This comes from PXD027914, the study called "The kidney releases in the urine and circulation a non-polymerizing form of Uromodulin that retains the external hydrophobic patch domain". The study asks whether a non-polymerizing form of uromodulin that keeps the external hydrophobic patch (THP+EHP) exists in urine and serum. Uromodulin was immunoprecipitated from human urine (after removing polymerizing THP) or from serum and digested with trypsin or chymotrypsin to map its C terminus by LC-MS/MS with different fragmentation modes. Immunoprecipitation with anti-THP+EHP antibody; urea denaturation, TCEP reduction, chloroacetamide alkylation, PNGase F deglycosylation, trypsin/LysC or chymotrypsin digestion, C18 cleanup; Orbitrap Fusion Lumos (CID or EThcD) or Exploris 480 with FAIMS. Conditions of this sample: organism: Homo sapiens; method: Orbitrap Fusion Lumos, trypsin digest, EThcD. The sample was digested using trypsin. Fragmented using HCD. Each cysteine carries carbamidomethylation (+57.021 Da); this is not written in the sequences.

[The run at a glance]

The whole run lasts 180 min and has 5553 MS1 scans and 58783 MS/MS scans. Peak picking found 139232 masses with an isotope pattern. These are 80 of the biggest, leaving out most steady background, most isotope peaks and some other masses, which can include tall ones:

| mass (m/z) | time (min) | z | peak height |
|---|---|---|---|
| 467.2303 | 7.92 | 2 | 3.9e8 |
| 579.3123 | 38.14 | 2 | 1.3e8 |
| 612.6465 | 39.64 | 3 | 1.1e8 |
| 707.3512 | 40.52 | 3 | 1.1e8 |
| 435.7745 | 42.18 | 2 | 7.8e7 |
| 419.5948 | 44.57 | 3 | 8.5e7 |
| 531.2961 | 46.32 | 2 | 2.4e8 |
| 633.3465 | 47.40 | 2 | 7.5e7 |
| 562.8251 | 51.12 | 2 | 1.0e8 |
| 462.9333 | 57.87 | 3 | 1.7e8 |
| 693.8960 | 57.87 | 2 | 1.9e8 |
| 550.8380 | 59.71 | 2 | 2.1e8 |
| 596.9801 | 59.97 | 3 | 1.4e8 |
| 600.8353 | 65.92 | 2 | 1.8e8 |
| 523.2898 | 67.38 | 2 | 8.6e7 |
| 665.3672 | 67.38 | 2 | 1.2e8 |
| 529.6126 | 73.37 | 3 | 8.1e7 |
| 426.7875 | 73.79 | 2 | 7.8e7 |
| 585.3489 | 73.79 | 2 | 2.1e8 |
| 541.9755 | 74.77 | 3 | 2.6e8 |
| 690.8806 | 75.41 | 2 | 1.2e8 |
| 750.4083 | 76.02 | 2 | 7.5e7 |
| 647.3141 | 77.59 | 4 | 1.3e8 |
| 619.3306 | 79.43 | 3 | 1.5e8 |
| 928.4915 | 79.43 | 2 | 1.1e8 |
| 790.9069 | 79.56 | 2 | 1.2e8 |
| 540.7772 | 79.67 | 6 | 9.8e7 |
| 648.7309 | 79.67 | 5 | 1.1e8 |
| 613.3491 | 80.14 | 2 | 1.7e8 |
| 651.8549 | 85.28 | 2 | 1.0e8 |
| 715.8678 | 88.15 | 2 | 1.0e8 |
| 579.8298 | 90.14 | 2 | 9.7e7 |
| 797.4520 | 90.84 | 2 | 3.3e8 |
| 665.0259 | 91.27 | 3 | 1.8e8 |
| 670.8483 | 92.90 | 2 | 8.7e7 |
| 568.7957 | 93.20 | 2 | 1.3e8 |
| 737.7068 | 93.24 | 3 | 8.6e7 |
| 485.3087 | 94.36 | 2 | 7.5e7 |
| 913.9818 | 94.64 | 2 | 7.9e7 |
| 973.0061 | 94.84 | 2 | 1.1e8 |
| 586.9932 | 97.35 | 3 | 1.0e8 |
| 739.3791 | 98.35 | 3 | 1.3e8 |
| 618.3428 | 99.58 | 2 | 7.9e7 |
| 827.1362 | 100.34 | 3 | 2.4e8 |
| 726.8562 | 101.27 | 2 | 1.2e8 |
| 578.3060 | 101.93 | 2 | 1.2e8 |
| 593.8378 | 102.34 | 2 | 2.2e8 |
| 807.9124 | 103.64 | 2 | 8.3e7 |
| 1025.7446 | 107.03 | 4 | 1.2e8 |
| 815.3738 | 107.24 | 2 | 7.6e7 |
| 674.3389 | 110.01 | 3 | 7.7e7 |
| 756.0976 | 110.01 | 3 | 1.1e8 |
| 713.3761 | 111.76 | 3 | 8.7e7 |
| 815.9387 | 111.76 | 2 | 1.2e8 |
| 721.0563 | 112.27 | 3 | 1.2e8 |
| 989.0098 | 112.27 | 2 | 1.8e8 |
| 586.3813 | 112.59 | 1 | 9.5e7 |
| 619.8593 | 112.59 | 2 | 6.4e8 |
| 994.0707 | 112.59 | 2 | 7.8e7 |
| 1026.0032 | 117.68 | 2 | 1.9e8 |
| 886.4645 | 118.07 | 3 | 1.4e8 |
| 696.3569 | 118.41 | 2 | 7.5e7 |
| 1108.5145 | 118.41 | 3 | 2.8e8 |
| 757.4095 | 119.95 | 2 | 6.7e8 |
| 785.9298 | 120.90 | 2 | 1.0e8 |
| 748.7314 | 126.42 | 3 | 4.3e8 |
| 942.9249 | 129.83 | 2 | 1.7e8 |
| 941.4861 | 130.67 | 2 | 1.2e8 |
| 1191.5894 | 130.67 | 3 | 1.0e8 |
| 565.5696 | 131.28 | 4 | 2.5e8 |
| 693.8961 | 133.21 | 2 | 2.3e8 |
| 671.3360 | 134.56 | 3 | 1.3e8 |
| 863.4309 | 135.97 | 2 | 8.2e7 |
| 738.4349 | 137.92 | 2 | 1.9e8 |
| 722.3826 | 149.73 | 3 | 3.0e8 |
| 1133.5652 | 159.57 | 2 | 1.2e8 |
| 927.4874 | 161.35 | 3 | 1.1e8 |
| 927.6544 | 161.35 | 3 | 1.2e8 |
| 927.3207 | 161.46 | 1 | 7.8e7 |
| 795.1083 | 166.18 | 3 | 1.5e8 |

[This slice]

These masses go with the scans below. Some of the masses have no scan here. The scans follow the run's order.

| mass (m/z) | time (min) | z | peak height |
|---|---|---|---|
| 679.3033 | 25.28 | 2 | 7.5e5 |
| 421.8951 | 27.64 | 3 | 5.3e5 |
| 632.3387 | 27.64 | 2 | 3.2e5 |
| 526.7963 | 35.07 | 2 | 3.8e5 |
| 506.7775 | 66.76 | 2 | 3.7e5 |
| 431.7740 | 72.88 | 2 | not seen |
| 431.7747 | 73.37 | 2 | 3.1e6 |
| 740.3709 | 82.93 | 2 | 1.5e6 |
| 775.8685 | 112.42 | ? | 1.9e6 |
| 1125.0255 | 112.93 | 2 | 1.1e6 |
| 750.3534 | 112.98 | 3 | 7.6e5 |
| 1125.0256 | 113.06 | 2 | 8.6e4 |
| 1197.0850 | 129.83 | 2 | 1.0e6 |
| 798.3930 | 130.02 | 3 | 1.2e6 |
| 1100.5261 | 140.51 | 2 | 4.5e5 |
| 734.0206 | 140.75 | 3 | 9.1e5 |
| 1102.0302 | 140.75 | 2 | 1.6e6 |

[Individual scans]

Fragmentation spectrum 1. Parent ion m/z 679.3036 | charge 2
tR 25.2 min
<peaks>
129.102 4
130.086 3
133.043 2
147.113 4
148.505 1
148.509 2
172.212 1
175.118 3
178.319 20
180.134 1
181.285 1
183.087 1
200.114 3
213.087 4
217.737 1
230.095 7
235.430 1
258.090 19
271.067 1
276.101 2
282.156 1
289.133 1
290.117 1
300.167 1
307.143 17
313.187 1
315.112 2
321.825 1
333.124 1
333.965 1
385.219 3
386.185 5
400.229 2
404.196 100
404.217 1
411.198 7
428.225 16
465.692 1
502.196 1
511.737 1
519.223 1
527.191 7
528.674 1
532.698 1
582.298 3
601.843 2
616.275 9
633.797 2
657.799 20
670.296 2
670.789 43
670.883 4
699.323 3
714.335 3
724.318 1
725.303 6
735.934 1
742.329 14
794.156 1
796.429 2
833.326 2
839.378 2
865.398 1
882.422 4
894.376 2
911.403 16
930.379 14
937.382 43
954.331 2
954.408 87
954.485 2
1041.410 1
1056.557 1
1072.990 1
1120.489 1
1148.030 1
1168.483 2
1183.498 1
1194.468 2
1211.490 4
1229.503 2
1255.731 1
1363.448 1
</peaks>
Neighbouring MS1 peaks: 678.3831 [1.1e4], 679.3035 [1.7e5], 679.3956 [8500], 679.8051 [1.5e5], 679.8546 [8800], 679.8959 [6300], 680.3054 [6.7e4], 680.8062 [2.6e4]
Likeliest peptide: no peptide assigned

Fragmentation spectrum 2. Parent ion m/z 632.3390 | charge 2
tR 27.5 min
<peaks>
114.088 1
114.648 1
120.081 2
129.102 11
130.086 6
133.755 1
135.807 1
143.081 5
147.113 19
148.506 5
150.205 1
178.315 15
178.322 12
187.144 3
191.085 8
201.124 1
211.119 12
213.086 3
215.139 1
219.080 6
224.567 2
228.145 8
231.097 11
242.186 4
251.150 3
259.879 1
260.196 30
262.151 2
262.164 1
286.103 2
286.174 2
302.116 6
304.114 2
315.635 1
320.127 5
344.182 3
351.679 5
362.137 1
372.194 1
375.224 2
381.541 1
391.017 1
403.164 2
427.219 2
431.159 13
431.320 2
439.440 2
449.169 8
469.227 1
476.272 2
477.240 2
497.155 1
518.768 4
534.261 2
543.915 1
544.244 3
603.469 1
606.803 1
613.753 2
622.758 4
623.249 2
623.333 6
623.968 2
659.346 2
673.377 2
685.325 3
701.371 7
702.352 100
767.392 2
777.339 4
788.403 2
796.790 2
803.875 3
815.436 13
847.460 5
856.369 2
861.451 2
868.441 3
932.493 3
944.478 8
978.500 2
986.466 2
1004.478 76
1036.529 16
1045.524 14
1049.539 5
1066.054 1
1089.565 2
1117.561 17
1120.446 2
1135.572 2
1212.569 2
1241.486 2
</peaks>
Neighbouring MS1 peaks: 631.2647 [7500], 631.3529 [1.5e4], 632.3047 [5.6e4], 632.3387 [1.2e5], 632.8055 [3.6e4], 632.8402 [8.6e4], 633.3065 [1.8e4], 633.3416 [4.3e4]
Likeliest peptide: ARPATGFSTDLK
Reliability: 99%
Fragment assignments: [(120.081, "imm F"), (129.102, "y1-H2O"), (130.086, "y1-NH3"), (147.113, "y1"), (211.119, "b2-NH3"), (228.145, "b2"), (242.186, "y2-H2O"), (260.196, "y2"), (286.103, "internal STD-H2O"), (304.114, "internal STD"), (375.224, "y3"), (476.272, "y4"), (518.768, "y10(2+)"), (623.333, "precursor-H2O(2+)"), (673.377, "a7"), (701.371, "b7"), (767.392, "y7"), (788.403, "b8"), (868.441, "y8"), (986.466, "b10-H2O"), (1004.478, "b10"), (1036.529, "y10"), (1089.565, "a11"), (1117.561, "b11")]

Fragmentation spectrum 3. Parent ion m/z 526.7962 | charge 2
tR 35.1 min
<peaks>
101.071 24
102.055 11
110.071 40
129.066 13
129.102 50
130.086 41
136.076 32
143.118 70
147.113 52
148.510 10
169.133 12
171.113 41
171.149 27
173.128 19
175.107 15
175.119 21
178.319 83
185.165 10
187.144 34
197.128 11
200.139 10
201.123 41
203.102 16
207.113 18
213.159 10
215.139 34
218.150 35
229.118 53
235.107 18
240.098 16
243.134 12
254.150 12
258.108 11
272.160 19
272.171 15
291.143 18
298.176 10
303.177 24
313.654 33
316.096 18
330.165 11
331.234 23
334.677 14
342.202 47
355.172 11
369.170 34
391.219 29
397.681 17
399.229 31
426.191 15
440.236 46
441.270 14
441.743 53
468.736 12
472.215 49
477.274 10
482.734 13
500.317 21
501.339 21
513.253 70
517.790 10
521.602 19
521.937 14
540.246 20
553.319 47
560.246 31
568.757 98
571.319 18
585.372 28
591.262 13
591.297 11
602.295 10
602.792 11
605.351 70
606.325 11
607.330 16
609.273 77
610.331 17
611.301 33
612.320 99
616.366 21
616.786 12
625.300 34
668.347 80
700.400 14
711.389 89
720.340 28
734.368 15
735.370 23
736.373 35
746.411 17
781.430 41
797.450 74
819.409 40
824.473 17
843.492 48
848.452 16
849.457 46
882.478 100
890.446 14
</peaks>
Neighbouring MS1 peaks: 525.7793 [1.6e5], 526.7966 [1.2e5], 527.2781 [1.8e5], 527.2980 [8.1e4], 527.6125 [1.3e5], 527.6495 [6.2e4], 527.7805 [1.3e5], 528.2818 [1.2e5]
Likeliest peptide: AVTLDLHAGR
Reliability: 99%
Fragment assignments: [(110.071, "imm H"), (143.118, "a2"), (171.113, "b2"), (175.119, "y1"), (254.150, "b3-H2O"), (272.160, "b3"), (303.177, "y3"), (330.165, "internal TLD"), (334.677, "y6(2+)"), (342.202, "internal LDL"), (391.219, "y7(2+)"), (440.236, "y4"), (441.743, "y8(2+)"), (517.790, "precursor-H2O(2+)"), (553.319, "y5"), (668.347, "y6"), (781.430, "y7"), (882.478, "y8")]

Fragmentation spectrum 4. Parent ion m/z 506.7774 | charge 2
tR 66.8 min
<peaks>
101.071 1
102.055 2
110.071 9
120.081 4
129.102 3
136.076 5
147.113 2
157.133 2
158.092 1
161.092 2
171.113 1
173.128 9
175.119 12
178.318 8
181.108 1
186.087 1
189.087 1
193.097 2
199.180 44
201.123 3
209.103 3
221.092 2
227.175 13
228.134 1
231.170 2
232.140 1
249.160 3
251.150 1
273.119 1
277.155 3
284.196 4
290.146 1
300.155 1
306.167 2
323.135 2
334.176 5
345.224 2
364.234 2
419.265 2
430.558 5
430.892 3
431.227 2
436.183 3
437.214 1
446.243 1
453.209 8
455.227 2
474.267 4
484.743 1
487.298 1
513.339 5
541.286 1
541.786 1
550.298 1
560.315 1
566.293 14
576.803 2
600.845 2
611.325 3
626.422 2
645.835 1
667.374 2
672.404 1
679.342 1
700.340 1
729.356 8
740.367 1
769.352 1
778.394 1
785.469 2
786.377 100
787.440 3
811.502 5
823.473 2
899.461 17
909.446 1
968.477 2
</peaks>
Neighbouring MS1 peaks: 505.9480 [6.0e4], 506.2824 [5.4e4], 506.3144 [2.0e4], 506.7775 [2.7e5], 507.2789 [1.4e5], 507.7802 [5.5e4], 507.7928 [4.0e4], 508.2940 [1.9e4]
Likeliest peptide: LLGYIYDR
Reliability: 99%
Fragment assignments: [(136.076, "imm Y"), (158.092, "y1-NH3"), (171.113, "internal LG"), (175.119, "y1"), (193.097, "internal GY-CO"), (199.180, "a2"), (221.092, "internal GY"), (227.175, "b2"), (249.160, "internal YI-CO"), (273.119, "y2-NH3"), (277.155, "internal YI"), (284.196, "b3"), (290.146, "y2"), (334.176, "internal LGY"), (436.183, "y3-NH3"), (453.209, "y3"), (566.293, "y4"), (729.356, "y5"), (769.352, "y6-NH3"), (786.377, "y6"), (899.461, "y7")]

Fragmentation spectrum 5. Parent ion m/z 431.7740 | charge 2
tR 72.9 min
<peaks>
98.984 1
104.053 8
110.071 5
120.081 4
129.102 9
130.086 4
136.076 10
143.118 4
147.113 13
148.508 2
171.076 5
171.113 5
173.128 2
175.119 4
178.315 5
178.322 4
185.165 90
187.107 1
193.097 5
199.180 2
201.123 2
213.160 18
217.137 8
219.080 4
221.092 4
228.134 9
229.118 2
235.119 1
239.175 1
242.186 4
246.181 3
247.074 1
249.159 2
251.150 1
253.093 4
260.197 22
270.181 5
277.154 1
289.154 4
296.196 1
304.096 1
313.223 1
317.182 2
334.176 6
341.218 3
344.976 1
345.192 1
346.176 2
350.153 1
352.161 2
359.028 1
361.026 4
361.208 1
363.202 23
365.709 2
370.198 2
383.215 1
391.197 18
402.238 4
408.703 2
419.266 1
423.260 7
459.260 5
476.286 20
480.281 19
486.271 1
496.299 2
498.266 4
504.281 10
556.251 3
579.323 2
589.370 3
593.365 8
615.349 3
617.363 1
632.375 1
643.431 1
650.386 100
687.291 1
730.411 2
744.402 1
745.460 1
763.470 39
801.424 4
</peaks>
Likeliest peptide: VLGLGYLK
Reliability: 99%
Fragment assignments: [(129.102, "y1-H2O"), (130.086, "y1-NH3"), (136.076, "imm Y"), (143.118, "internal LG-CO"), (147.113, "y1"), (171.113, "internal LG"), (185.165, "a2"), (193.097, "internal GY-CO"), (213.160, "b2"), (221.092, "internal GY"), (228.134, "internal GLG"), (242.186, "a3"), (249.159, "internal YL-CO"), (260.197, "y2"), (270.181, "b3"), (277.154, "internal YL"), (317.182, "y6-NH3(2+)"), (334.176, "internal LGY"), (341.218, "internal LGLG"), (391.197, "internal GLGY"), (423.260, "y3"), (480.281, "y4"), (593.365, "y5"), (650.386, "y6"), (763.470, "y7")]
Probably mixed in: MLDMGFVHDVK, charge 3, m/z 431.21; its peaks: y2 246.181, y3 361.208, y4 498.266, y6 744.402, y7 801.424

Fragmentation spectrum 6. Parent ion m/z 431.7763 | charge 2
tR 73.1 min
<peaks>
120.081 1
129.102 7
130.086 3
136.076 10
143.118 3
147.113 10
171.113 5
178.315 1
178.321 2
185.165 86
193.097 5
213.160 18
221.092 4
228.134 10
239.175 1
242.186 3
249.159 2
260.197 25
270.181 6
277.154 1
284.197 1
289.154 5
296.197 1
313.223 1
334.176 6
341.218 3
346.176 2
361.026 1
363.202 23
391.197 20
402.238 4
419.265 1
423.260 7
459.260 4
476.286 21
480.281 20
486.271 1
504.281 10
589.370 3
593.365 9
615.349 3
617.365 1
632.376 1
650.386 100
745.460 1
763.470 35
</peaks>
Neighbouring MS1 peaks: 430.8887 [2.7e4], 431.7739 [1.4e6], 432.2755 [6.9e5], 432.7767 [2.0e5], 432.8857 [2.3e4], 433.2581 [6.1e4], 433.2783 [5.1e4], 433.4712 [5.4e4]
Same precursor as scan 5 and at about the same time. Recurring here: scan 5's b3, y1, y2, y3, y4, y5, y6 and y7.
Likeliest peptide: VLGLGYLK
Reliability: 90%
Fragment assignments: [(129.102, "y1-H2O"), (130.086, "y1-NH3"), (136.076, "imm Y"), (143.118, "internal LG-CO"), (147.113, "y1"), (171.113, "internal LG"), (185.165, "a2"), (193.097, "internal GY-CO"), (213.160, "b2"), (221.092, "internal GY"), (228.134, "internal GLG"), (242.186, "a3"), (249.159, "internal YL-CO"), (260.197, "y2"), (270.181, "b3"), (277.154, "internal YL"), (284.197, "internal LGL"), (334.176, "internal LGY"), (341.218, "internal LGLG"), (391.197, "internal GLGY"), (423.260, "y3"), (480.281, "y4"), (593.365, "y5"), (650.386, "y6"), (763.470, "y7")]

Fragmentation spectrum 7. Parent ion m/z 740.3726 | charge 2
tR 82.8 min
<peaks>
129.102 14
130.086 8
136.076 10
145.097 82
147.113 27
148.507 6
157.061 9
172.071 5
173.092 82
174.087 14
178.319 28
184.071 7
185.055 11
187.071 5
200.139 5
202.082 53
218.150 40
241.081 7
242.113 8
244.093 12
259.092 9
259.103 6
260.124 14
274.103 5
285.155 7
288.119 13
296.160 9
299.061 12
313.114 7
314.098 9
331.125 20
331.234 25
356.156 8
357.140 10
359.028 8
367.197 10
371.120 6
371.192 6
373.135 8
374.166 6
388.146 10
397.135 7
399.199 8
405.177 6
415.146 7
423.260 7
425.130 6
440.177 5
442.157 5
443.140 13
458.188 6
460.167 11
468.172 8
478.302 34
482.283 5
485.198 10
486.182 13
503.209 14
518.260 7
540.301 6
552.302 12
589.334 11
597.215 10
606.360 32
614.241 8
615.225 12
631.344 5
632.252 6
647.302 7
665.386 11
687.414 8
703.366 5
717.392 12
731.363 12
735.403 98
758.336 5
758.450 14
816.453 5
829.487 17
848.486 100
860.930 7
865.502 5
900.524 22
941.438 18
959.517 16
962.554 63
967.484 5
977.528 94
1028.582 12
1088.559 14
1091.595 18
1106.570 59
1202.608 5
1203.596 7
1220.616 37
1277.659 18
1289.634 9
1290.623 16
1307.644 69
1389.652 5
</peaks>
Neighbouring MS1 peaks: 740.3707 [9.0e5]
Likeliest peptide: TASNEEIEQFLAK
Reliability: 99%
Fragment assignments: [(129.102, "y1-H2O"), (130.086, "y1-NH3"), (145.097, "a2"), (147.113, "y1"), (173.092, "b2"), (174.087, "internal SN-CO"), (184.071, "internal SN-H2O"), (200.139, "y2-H2O"), (202.082, "internal SN"), (218.150, "y2"), (241.081, "internal EE-H2O"), (242.113, "b3-H2O"), (244.093, "internal NE"), (259.092, "internal EE"), (260.124, "b3"), (313.114, "internal SNE-H2O"), (331.125, "internal SNE"), (331.234, "y3"), (356.156, "b4-H2O"), (357.140, "b4-NH3"), (371.192, "internal IEQ"), (373.135, "internal NEE"), (374.166, "b4"), (405.177, "internal EQF"), (460.167, "internal SNEE"), (478.302, "y4"), (485.198, "b5-H2O"), (486.182, "b5-NH3"), (503.209, "b5"), (518.260, "internal IEQF"), (589.334, "y5-NH3"), (606.360, "y5"), (614.241, "b6-H2O"), (615.225, "b6-NH3"), (632.252, "b6"), (717.392, "y6-H2O"), (731.363, "precursor-H2O(2+)"), (735.403, "y6"), (848.486, "y7"), (959.517, "y8-H2O"), (977.528, "y8"), (1088.559, "y9-H2O"), (1106.570, "y9"), (1202.608, "y10-H2O"), (1203.596, "y10-NH3"), (1220.616, "y10"), (1289.634, "y11-H2O"), (1290.623, "y11-NH3"), (1307.644, "y11")]

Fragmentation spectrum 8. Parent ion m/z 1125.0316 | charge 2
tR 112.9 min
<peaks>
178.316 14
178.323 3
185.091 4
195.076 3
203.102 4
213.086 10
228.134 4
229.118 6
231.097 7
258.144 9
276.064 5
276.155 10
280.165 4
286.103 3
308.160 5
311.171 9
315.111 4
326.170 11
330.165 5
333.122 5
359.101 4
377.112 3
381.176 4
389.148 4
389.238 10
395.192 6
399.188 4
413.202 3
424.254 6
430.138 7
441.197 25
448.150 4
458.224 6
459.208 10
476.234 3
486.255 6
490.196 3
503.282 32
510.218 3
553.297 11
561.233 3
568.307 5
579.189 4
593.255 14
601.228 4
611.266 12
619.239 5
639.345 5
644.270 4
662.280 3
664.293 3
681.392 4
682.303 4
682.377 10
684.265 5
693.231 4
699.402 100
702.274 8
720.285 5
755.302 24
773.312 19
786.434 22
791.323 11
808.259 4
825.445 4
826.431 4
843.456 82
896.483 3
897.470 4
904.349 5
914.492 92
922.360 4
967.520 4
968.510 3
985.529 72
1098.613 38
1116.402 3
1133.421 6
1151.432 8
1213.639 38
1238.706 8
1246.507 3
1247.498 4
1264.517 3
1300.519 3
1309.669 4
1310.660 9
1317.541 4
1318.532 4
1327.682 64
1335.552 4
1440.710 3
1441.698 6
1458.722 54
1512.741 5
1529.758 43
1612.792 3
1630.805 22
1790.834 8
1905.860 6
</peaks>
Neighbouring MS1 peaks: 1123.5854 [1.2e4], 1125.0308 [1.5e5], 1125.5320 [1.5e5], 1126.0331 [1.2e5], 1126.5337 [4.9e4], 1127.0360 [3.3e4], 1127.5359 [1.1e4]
Likeliest peptide: ETLDCTAMNDLAAGSPVNLEK
Reliability: 90%
Fragment assignments: [(185.091, "internal SP"), (203.102, "a2"), (213.086, "b2-H2O"), (228.134, "internal NL"), (229.118, "internal LD"), (231.097, "b2"), (258.144, "y2-H2O"), (276.064, "internal DC"), (276.155, "y2"), (311.171, "internal PVN"), (315.111, "internal CTA-H2O"), (326.170, "b3-H2O"), (330.165, "internal TLD"), (333.122, "internal CTA"), (359.101, "internal DCT-H2O"), (377.112, "internal DCT"), (389.148, "internal LDC"), (389.238, "y3"), (424.254, "internal PVNL"), (441.197, "b4-H2O"), (448.150, "internal DCTA"), (459.208, "b4"), (486.255, "y4-NH3"), (490.196, "internal TLDC"), (503.282, "y4"), (553.297, "internal PVNLE"), (601.228, "b5-H2O"), (619.239, "b5"), (681.392, "y6-H2O"), (682.377, "y6-NH3"), (699.402, "y6"), (702.274, "b6-H2O"), (720.285, "b6"), (773.312, "b7-H2O"), (786.434, "y7"), (791.323, "b7"), (825.445, "y8-H2O"), (826.431, "y8-NH3"), (843.456, "y8"), (896.483, "y9-H2O"), (897.470, "y9-NH3"), (904.349, "b8-H2O"), (914.492, "y9"), (922.360, "b8"), (967.520, "y10-H2O"), (968.510, "y10-NH3"), (985.529, "y10"), (1098.613, "y11"), (1133.421, "b10-H2O"), (1151.432, "b10"), (1213.639, "y12"), (1246.507, "b11-H2O"), (1247.498, "b11-NH3"), (1264.517, "b11"), (1309.669, "y13-H2O"), (1310.660, "y13-NH3"), (1317.541, "b12-H2O"), (1318.532, "b12-NH3"), (1327.682, "y13"), (1335.552, "b12"), (1440.710, "y14-H2O"), (1441.698, "y14-NH3"), (1458.722, "y14"), (1512.741, "y15-NH3"), (1529.758, "y15"), (1612.792, "y16-H2O"), (1630.805, "y16"), (1790.834, "y17"), (1905.860, "y18")]

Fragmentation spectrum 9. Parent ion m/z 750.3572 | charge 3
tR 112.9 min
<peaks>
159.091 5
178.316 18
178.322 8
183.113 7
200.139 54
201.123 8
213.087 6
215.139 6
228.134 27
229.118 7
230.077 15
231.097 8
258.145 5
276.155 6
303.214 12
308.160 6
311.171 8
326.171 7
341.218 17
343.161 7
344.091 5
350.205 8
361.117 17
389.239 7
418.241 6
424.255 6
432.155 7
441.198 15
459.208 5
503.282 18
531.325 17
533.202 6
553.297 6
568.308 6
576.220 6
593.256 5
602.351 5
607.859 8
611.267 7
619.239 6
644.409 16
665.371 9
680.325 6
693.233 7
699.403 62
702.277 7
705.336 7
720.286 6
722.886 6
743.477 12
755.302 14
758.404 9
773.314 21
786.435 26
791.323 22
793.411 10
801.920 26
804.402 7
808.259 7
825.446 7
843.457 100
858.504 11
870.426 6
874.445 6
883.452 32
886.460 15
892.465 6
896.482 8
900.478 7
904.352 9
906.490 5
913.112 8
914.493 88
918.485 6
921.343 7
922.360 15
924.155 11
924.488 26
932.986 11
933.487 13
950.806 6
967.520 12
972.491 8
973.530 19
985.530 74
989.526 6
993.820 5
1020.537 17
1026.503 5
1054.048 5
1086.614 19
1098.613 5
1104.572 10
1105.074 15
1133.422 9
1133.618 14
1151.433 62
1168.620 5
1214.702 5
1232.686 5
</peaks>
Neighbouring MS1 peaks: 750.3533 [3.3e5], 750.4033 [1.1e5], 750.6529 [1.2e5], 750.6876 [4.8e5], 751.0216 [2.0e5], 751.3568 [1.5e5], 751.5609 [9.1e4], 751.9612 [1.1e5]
The same neutral mass as scan 8, in a different charge state and at about the same time. The peaks in common include scan 8's y3, y4, y6, y7, y8, y9, y10 and y11.
Likeliest peptide: ETLDCTAMNDLAAGSPVNLEK
Reliability: 90%
Fragment assignments: [(200.139, "internal NL-CO"), (201.123, "internal LD-CO"), (213.087, "b2-H2O"), (215.139, "internal TL"), (228.134, "internal NL"), (229.118, "internal LD"), (230.077, "internal ND"), (231.097, "b2"), (258.145, "y2-H2O"), (276.155, "y2"), (311.171, "internal PVN"), (326.171, "b3-H2O"), (343.161, "internal NDL"), (350.205, "y6(2+)"), (361.117, "internal MND"), (389.239, "y3"), (424.255, "internal PVNL"), (432.155, "internal AMND"), (441.198, "b4-H2O"), (459.208, "b4"), (503.282, "y4"), (553.297, "internal PVNLE"), (602.351, "y5"), (619.239, "b5"), (699.403, "y6"), (702.277, "b6-H2O"), (720.286, "b6"), (773.314, "b7-H2O"), (786.435, "y7"), (791.323, "b7"), (825.446, "y8-H2O"), (843.457, "y8"), (896.482, "y9-H2O"), (904.352, "b8-H2O"), (914.493, "y9"), (922.360, "b8"), (967.520, "y10-H2O"), (985.530, "y10"), (1098.613, "y11"), (1133.422, "b10-H2O"), (1151.433, "b10")]

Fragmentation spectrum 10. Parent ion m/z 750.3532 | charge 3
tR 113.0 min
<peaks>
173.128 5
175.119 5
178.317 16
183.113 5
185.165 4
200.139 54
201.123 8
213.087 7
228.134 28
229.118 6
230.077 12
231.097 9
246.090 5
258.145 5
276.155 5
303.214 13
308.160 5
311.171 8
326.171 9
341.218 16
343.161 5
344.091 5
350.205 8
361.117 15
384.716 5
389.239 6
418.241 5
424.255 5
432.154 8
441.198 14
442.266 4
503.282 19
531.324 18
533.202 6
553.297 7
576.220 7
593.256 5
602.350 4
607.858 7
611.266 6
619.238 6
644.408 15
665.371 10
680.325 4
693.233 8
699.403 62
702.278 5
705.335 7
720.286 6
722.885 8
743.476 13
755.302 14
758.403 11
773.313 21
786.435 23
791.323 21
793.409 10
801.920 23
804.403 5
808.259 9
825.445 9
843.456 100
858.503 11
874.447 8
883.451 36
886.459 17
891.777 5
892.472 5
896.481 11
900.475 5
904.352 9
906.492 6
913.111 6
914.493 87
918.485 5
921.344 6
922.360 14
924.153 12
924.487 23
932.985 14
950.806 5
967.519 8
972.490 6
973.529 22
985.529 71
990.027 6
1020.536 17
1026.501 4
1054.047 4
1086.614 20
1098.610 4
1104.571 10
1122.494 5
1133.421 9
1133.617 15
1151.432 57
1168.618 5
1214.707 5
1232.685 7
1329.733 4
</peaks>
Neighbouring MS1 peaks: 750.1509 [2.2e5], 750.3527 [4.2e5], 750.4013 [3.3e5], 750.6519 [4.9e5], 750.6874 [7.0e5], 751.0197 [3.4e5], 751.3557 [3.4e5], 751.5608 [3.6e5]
The same neutral mass as scan 8, at another charge and at about the same time. Recurring here: that scan's y3, y4, y6, y7, y8, y9, y10 and y11.
Likeliest peptide: ETLDCTAMNDLAAGSPVNLEK
Reliability: 99%
Fragment assignments: [(200.139, "internal NL-CO"), (201.123, "internal LD-CO"), (213.087, "b2-H2O"), (228.134, "internal NL"), (229.118, "internal LD"), (230.077, "internal ND"), (231.097, "b2"), (246.090, "internal MN"), (258.145, "y2-H2O"), (276.155, "y2"), (311.171, "internal PVN"), (326.171, "b3-H2O"), (343.161, "internal NDL"), (350.205, "y6(2+)"), (361.117, "internal MND"), (384.716, "y7-H2O(2+)"), (389.239, "y3"), (424.255, "internal PVNL"), (432.154, "internal AMND"), (441.198, "b4-H2O"), (503.282, "y4"), (553.297, "internal PVNLE"), (602.350, "y5"), (619.238, "b5"), (699.403, "y6"), (702.278, "b6-H2O"), (720.286, "b6"), (773.313, "b7-H2O"), (786.435, "y7"), (791.323, "b7"), (825.445, "y8-H2O"), (843.456, "y8"), (896.481, "y9-H2O"), (904.352, "b8-H2O"), (914.493, "y9"), (922.360, "b8"), (967.519, "y10-H2O"), (985.529, "y10"), (1098.610, "y11"), (1133.421, "b10-H2O"), (1151.432, "b10")]

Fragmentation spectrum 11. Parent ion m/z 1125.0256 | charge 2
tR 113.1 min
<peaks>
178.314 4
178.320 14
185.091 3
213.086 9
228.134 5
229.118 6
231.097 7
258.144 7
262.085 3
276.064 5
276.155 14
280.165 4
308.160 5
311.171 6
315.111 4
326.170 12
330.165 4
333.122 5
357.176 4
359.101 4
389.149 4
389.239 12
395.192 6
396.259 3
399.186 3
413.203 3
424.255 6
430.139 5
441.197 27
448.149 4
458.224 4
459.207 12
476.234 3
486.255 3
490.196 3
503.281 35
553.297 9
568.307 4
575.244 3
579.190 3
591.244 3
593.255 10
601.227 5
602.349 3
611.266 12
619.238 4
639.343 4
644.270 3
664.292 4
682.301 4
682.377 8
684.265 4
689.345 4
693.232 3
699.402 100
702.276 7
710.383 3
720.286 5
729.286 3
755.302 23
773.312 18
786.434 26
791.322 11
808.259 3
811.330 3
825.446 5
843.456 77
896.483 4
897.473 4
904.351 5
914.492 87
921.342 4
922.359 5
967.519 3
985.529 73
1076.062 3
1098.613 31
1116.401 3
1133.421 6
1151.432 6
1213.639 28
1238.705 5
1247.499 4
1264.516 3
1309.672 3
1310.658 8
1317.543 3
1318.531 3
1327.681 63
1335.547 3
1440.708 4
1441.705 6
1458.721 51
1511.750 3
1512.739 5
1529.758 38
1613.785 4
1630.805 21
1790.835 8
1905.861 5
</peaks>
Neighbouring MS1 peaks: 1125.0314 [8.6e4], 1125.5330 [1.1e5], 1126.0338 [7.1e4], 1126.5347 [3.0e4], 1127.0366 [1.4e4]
Same neutral mass as scan 10, in a different charge state and at about the same time. Shared peaks include that scan's y4, y5, y6, y7, y8, y9, y10 and y11.
Likeliest peptide: ETLDCTAMNDLAAGSPVNLEK
Reliability: 99%
Fragment assignments: [(185.091, "internal SP"), (213.086, "b2-H2O"), (228.134, "internal NL"), (229.118, "internal LD"), (231.097, "b2"), (258.144, "y2-H2O"), (262.085, "internal CT"), (276.064, "internal DC"), (276.155, "y2"), (311.171, "internal PVN"), (315.111, "internal CTA-H2O"), (326.170, "b3-H2O"), (330.165, "internal TLD"), (333.122, "internal CTA"), (357.176, "internal NLE"), (389.149, "internal LDC"), (389.239, "y3"), (424.255, "internal PVNL"), (441.197, "b4-H2O"), (448.149, "internal DCTA"), (459.207, "b4"), (486.255, "y4-NH3"), (490.196, "internal TLDC"), (503.281, "y4"), (553.297, "internal PVNLE"), (591.244, "a5"), (601.227, "b5-H2O"), (602.349, "y5"), (619.238, "b5"), (682.377, "y6-NH3"), (699.402, "y6"), (702.276, "b6-H2O"), (720.286, "b6"), (773.312, "b7-H2O"), (786.434, "y7"), (791.322, "b7"), (825.446, "y8-H2O"), (843.456, "y8"), (896.483, "y9-H2O"), (897.473, "y9-NH3"), (904.351, "b8-H2O"), (914.492, "y9"), (922.359, "b8"), (967.519, "y10-H2O"), (985.529, "y10"), (1098.613, "y11"), (1133.421, "b10-H2O"), (1151.432, "b10"), (1213.639, "y12"), (1247.499, "b11-NH3"), (1264.516, "b11"), (1309.672, "y13-H2O"), (1310.658, "y13-NH3"), (1317.543, "b12-H2O"), (1318.531, "b12-NH3"), (1327.681, "y13"), (1335.547, "b12"), (1440.708, "y14-H2O"), (1441.705, "y14-NH3"), (1458.721, "y14"), (1511.750, "y15-H2O"), (1512.739, "y15-NH3"), (1529.758, "y15"), (1613.785, "y16-NH3"), (1630.805, "y16"), (1790.835, "y17"), (1905.861, "y18")]

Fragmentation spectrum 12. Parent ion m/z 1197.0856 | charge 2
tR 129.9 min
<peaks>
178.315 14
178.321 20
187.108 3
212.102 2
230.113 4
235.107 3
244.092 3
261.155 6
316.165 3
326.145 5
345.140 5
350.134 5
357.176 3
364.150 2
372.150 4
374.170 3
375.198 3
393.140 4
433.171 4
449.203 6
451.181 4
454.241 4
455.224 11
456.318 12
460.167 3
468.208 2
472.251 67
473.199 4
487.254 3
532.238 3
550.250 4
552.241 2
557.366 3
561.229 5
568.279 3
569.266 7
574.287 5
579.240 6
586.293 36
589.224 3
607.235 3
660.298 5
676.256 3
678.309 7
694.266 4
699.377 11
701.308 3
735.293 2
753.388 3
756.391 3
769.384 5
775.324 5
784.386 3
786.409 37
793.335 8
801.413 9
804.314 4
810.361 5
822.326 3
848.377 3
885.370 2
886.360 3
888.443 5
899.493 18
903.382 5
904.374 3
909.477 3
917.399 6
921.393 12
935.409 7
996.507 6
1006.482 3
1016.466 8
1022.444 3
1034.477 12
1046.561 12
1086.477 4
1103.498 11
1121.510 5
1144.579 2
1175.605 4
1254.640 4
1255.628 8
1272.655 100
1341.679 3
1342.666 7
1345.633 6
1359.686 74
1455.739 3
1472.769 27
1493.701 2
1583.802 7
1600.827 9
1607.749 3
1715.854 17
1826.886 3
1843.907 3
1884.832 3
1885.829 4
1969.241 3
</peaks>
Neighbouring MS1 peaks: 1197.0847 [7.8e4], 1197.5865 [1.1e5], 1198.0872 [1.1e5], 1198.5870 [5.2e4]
Likeliest peptide: VSFDTQDQLSPEFLSLNPNNK
Reliability: 99%
Fragment assignments: [(187.108, "b2"), (212.102, "internal NP"), (230.113, "internal TQ"), (235.107, "internal SF"), (244.092, "internal QD"), (261.155, "y2"), (316.165, "b3-H2O"), (326.145, "internal NPN"), (345.140, "internal DTQ"), (350.134, "internal SFD"), (357.176, "internal DQL"), (364.150, "internal FDT"), (372.150, "internal QDQ"), (374.170, "internal PEF"), (375.198, "y3"), (449.203, "b4"), (451.181, "internal SFDT"), (454.241, "y4-H2O"), (455.224, "y4-NH3"), (460.167, "internal DTQD"), (472.251, "y4"), (473.199, "internal TQDQ"), (487.254, "internal PEFL"), (532.238, "b5-H2O"), (550.250, "b5"), (569.266, "y5-NH3"), (574.287, "internal PEFLS"), (586.293, "y5"), (660.298, "b6-H2O"), (678.309, "b6"), (699.377, "y6"), (769.384, "y7-NH3"), (775.324, "b7-H2O"), (786.409, "y7"), (793.335, "b7"), (899.493, "y8"), (903.382, "b8-H2O"), (904.374, "b8-NH3"), (921.393, "b8"), (1006.482, "a9"), (1016.466, "b9-H2O"), (1034.477, "b9"), (1046.561, "y9"), (1103.498, "b10-H2O"), (1121.510, "b10"), (1175.605, "y10"), (1254.640, "y11-H2O"), (1255.628, "y11-NH3"), (1272.655, "y11"), (1341.679, "y12-H2O"), (1342.666, "y12-NH3"), (1359.686, "y12"), (1455.739, "y13-NH3"), (1472.769, "y13"), (1583.802, "y14-NH3"), (1600.827, "y14"), (1607.749, "b14"), (1715.854, "y15"), (1826.886, "y16-NH3"), (1843.907, "y16")]

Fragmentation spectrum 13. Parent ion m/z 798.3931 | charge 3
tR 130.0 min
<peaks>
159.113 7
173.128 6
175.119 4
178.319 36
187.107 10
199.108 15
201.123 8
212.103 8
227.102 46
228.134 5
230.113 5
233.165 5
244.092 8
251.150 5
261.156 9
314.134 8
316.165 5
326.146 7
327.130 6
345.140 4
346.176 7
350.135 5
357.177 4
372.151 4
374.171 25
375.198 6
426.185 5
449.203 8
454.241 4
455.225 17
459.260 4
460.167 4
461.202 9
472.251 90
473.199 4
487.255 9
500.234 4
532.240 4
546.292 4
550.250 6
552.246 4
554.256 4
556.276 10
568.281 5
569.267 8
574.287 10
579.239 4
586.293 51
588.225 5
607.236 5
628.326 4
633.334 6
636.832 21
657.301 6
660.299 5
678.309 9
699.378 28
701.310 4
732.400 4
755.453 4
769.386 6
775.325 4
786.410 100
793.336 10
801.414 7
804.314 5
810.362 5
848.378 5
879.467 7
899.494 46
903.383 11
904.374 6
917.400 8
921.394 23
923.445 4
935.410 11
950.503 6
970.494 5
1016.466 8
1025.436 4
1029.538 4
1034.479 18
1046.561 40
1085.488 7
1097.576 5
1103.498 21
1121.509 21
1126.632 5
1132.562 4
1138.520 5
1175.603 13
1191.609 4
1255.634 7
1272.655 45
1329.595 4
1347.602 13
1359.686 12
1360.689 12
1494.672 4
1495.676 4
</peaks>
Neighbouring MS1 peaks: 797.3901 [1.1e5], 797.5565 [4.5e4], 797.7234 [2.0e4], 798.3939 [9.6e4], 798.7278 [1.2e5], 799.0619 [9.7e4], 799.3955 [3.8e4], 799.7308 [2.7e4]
The same neutral mass as scan 12, at another charge and at about the same time. Shared peaks include scan 12's y5, y6, y7, y8, y9, y10, y11 and y12.
Likeliest peptide: VSFDTQDQLSPEFLSLNPNNK
Reliability: 99%
Fragment assignments: [(159.113, "a2"), (173.128, "internal LS-CO"), (187.107, "b2"), (199.108, "internal PE-CO"), (201.123, "internal LS"), (212.103, "internal NP"), (227.102, "internal PE"), (228.134, "internal LN"), (230.113, "internal TQ"), (244.092, "internal QD"), (261.156, "y2"), (314.134, "internal SPE"), (316.165, "b3-H2O"), (326.146, "internal NPN"), (327.130, "internal DTQ-H2O"), (345.140, "internal DTQ"), (350.135, "internal SFD"), (357.177, "internal DQL"), (372.151, "internal QDQ"), (374.171, "internal PEF"), (375.198, "y3"), (449.203, "b4"), (454.241, "y4-H2O"), (455.225, "y4-NH3"), (460.167, "internal DTQD"), (461.202, "internal SPEF"), (472.251, "y4"), (473.199, "internal TQDQ"), (487.255, "internal PEFL"), (532.240, "b5-H2O"), (550.250, "b5"), (569.267, "y5-NH3"), (574.287, "internal PEFLS"), (586.293, "y5"), (636.832, "y11(2+)"), (660.299, "b6-H2O"), (678.309, "b6"), (699.378, "y6"), (769.386, "y7-NH3"), (775.325, "b7-H2O"), (786.410, "y7"), (793.336, "b7"), (899.494, "y8"), (903.383, "b8-H2O"), (904.374, "b8-NH3"), (921.394, "b8"), (1016.466, "b9-H2O"), (1029.538, "y9-NH3"), (1034.479, "b9"), (1046.561, "y9"), (1103.498, "b10-H2O"), (1121.509, "b10"), (1175.603, "y10"), (1255.634, "y11-NH3"), (1272.655, "y11"), (1329.595, "b12-H2O"), (1347.602, "b12"), (1359.686, "y12"), (1360.689, "y12 iso1"), (1494.672, "b13"), (1495.676, "b13 iso1")]

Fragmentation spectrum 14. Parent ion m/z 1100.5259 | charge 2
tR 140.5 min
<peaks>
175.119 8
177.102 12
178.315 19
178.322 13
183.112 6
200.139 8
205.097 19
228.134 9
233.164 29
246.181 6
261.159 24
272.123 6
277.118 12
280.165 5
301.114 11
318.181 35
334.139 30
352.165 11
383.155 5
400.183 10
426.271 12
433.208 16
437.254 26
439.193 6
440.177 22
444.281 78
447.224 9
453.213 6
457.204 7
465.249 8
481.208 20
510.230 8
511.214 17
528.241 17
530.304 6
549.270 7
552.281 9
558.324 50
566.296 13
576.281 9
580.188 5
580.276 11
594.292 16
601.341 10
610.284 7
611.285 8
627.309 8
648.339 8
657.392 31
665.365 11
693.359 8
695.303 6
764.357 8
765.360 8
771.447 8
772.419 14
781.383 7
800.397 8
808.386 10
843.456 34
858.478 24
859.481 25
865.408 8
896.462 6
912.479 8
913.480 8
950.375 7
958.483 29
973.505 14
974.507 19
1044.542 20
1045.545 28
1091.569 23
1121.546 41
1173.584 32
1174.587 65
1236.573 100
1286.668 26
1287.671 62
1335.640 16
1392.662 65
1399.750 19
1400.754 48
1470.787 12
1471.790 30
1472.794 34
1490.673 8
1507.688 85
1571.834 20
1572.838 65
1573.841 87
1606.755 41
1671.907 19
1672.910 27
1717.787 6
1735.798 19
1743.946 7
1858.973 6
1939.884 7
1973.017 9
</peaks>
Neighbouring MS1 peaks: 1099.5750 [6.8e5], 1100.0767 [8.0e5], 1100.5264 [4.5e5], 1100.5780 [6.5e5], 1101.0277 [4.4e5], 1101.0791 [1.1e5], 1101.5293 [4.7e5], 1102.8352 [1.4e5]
Likeliest peptide: LFGFEVDGVDYDADVNPTVK
Reliability: 99%
Fragment assignments: [(233.164, "a2"), (246.181, "y2"), (261.159, "b2"), (272.123, "internal VDG"), (318.181, "b3"), (334.139, "internal GFE"), (352.165, "internal FGF"), (400.183, "internal ADVN"), (426.271, "y4-H2O"), (433.208, "internal GFEV"), (437.254, "a4"), (444.281, "y4"), (465.249, "b4"), (481.208, "internal FGFE"), (558.324, "y5"), (566.296, "a5"), (576.281, "b5-H2O"), (594.292, "b5"), (657.392, "y6"), (665.365, "a6"), (693.359, "b6"), (772.419, "y7"), (808.386, "b7"), (843.456, "y8"), (865.408, "b8"), (958.483, "y9"), (1121.546, "y10"), (1236.573, "y11"), (1335.640, "y12"), (1392.662, "y13"), (1490.673, "y14-NH3"), (1507.688, "y14"), (1606.755, "y15"), (1717.787, "y16-H2O"), (1735.798, "y16"), (1939.884, "y18")]
Probably mixed in: QVNDAVTALIEADSGLAQQVR, charge 2, m/z 1099.58; its peaks: y1 175.119, b2 228.134, b4 457.204, b5 528.241, y4 530.304, y5 601.341, b6 627.309, y7 771.447, y8 858.478, b9 912.479, y9 973.505, y10 1044.542, y11 1173.584, y12 1286.668, y13 1399.750, y14 1470.787, y15 1571.834

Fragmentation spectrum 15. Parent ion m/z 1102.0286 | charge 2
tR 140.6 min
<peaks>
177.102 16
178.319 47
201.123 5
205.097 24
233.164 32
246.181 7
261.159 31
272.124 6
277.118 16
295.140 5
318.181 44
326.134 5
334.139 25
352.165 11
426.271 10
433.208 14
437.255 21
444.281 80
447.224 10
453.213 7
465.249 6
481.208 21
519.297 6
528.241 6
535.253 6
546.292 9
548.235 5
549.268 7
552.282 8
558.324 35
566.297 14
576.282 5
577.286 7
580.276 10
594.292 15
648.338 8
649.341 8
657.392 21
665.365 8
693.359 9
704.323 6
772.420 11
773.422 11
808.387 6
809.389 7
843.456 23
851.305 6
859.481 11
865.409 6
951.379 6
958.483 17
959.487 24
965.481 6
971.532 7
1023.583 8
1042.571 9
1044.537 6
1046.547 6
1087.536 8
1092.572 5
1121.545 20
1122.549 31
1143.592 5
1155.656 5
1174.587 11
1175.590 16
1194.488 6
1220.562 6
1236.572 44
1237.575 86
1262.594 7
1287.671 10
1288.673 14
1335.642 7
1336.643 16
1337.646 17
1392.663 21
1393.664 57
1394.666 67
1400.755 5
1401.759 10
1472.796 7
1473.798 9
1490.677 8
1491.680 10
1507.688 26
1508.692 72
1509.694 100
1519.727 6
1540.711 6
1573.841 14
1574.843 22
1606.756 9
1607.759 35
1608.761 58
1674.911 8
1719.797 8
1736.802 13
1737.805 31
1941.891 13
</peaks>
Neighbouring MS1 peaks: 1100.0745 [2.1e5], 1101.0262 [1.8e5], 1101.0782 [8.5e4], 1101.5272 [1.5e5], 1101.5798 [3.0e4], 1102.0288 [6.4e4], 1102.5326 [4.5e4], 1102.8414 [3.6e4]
Likeliest peptide: LFGFEVDGVDYDADVNPTVK selected as M+3
Reliability: 99%
Fragment assignments: [(233.164, "a2"), (246.181, "y2"), (261.159, "b2"), (272.124, "internal VDG"), (318.181, "b3"), (334.139, "internal GFE"), (352.165, "internal FGF"), (426.271, "y4-H2O"), (433.208, "internal GFEV"), (437.255, "a4"), (444.281, "y4"), (465.249, "b4"), (481.208, "internal FGFE"), (558.324, "y5"), (566.297, "a5"), (576.282, "b5-H2O"), (577.286, "b5-H2O iso1"), (594.292, "b5"), (657.392, "y6"), (665.365, "a6"), (693.359, "b6"), (772.420, "y7"), (773.422, "y7 iso1"), (808.387, "b7"), (809.389, "b7 iso1"), (843.456, "y8"), (865.409, "b8"), (958.483, "y9"), (959.487, "y9 iso1"), (1121.545, "y10"), (1122.549, "y10 iso1"), (1236.572, "y11"), (1237.575, "y11 iso1"), (1335.642, "y12"), (1336.643, "y12 iso1"), (1337.646, "y12 iso2"), (1392.663, "y13"), (1393.664, "y13 iso1"), (1394.666, "y13 iso2"), (1507.688, "y14"), (1508.692, "y14 iso1"), (1509.694, "y14 iso2"), (1606.756, "y15"), (1607.759, "y15 iso1"), (1608.761, "y15 iso2")]

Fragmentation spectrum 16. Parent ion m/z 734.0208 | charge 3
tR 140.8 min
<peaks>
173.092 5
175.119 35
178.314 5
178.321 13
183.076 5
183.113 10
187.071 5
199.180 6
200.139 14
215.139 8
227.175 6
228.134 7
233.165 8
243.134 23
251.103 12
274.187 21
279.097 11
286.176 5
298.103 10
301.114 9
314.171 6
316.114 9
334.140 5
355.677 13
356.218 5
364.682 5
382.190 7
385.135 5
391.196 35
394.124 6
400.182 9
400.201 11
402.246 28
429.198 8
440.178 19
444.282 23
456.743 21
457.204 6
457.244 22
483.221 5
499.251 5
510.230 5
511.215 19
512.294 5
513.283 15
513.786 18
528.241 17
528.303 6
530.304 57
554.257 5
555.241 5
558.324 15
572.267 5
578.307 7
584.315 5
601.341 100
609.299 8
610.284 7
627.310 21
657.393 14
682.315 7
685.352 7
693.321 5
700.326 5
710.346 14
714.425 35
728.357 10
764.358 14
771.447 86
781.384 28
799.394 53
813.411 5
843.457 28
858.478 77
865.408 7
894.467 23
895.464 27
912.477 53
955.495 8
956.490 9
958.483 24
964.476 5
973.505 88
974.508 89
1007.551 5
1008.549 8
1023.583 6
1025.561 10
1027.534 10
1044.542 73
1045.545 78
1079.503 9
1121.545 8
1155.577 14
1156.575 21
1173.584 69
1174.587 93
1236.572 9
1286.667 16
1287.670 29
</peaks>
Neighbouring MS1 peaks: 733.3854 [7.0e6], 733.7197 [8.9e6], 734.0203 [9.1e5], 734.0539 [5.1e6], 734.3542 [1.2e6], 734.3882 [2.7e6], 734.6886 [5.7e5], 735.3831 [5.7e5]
The same neutral mass as scan 14, in a different charge state and at about the same time. The peaks in common include that scan's b8, y4, y5, y6, y8, y9, y10 and y11.
Likeliest peptide: LFGFEVDGVDYDADVNPTVK
Reliability: 90%
Fragment assignments: [(233.165, "a2"), (444.282, "y4"), (558.324, "y5"), (657.393, "y6"), (843.457, "y8"), (865.408, "b8"), (958.483, "y9"), (964.476, "b9"), (1079.503, "b10"), (1121.545, "y10"), (1236.572, "y11")]
Probably mixed in: QVNDAVTALIEADSGLAQQVR, charge 3, m/z 733.39; its peaks: y1 175.119, b2 228.134, y2 274.187, y3 402.246, b4 457.204, b5 528.241, y4 530.304, y5 601.341, b6 627.310, y6 714.425, b7 728.357, y7 771.447, b8 799.394, y8 858.478, b9 912.477, y9 973.505, b10 1025.561, y10 1044.542, y11 1173.584, y12 1286.667

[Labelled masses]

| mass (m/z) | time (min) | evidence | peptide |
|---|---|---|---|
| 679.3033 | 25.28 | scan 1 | unknown |
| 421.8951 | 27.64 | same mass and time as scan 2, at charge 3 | ARPATGFSTDLK |
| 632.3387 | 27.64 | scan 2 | ARPATGFSTDLK |
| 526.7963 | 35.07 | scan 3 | AVTLDLHAGR |
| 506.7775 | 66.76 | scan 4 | LLGYIYDR |
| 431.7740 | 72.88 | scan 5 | VLGLGYLK |
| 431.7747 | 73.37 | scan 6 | VLGLGYLK |
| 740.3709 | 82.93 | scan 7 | TASNEEIEQFLAK |
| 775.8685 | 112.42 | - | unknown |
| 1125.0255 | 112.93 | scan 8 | ETLDCTAMNDLAAGSPVNLEK |
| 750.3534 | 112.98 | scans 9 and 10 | ETLDCTAMNDLAAGSPVNLEK |
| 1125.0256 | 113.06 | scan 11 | ETLDCTAMNDLAAGSPVNLEK |
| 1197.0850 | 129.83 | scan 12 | VSFDTQDQLSPEFLSLNPNNK |
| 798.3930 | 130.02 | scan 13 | VSFDTQDQLSPEFLSLNPNNK |
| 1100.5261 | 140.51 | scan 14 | LFGFEVDGVDYDADVNPTVK |
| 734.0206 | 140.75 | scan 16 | LFGFEVDGVDYDADVNPTVK |
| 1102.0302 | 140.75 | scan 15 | LFGFEVDGVDYDADVNPTVK selected as M+3 |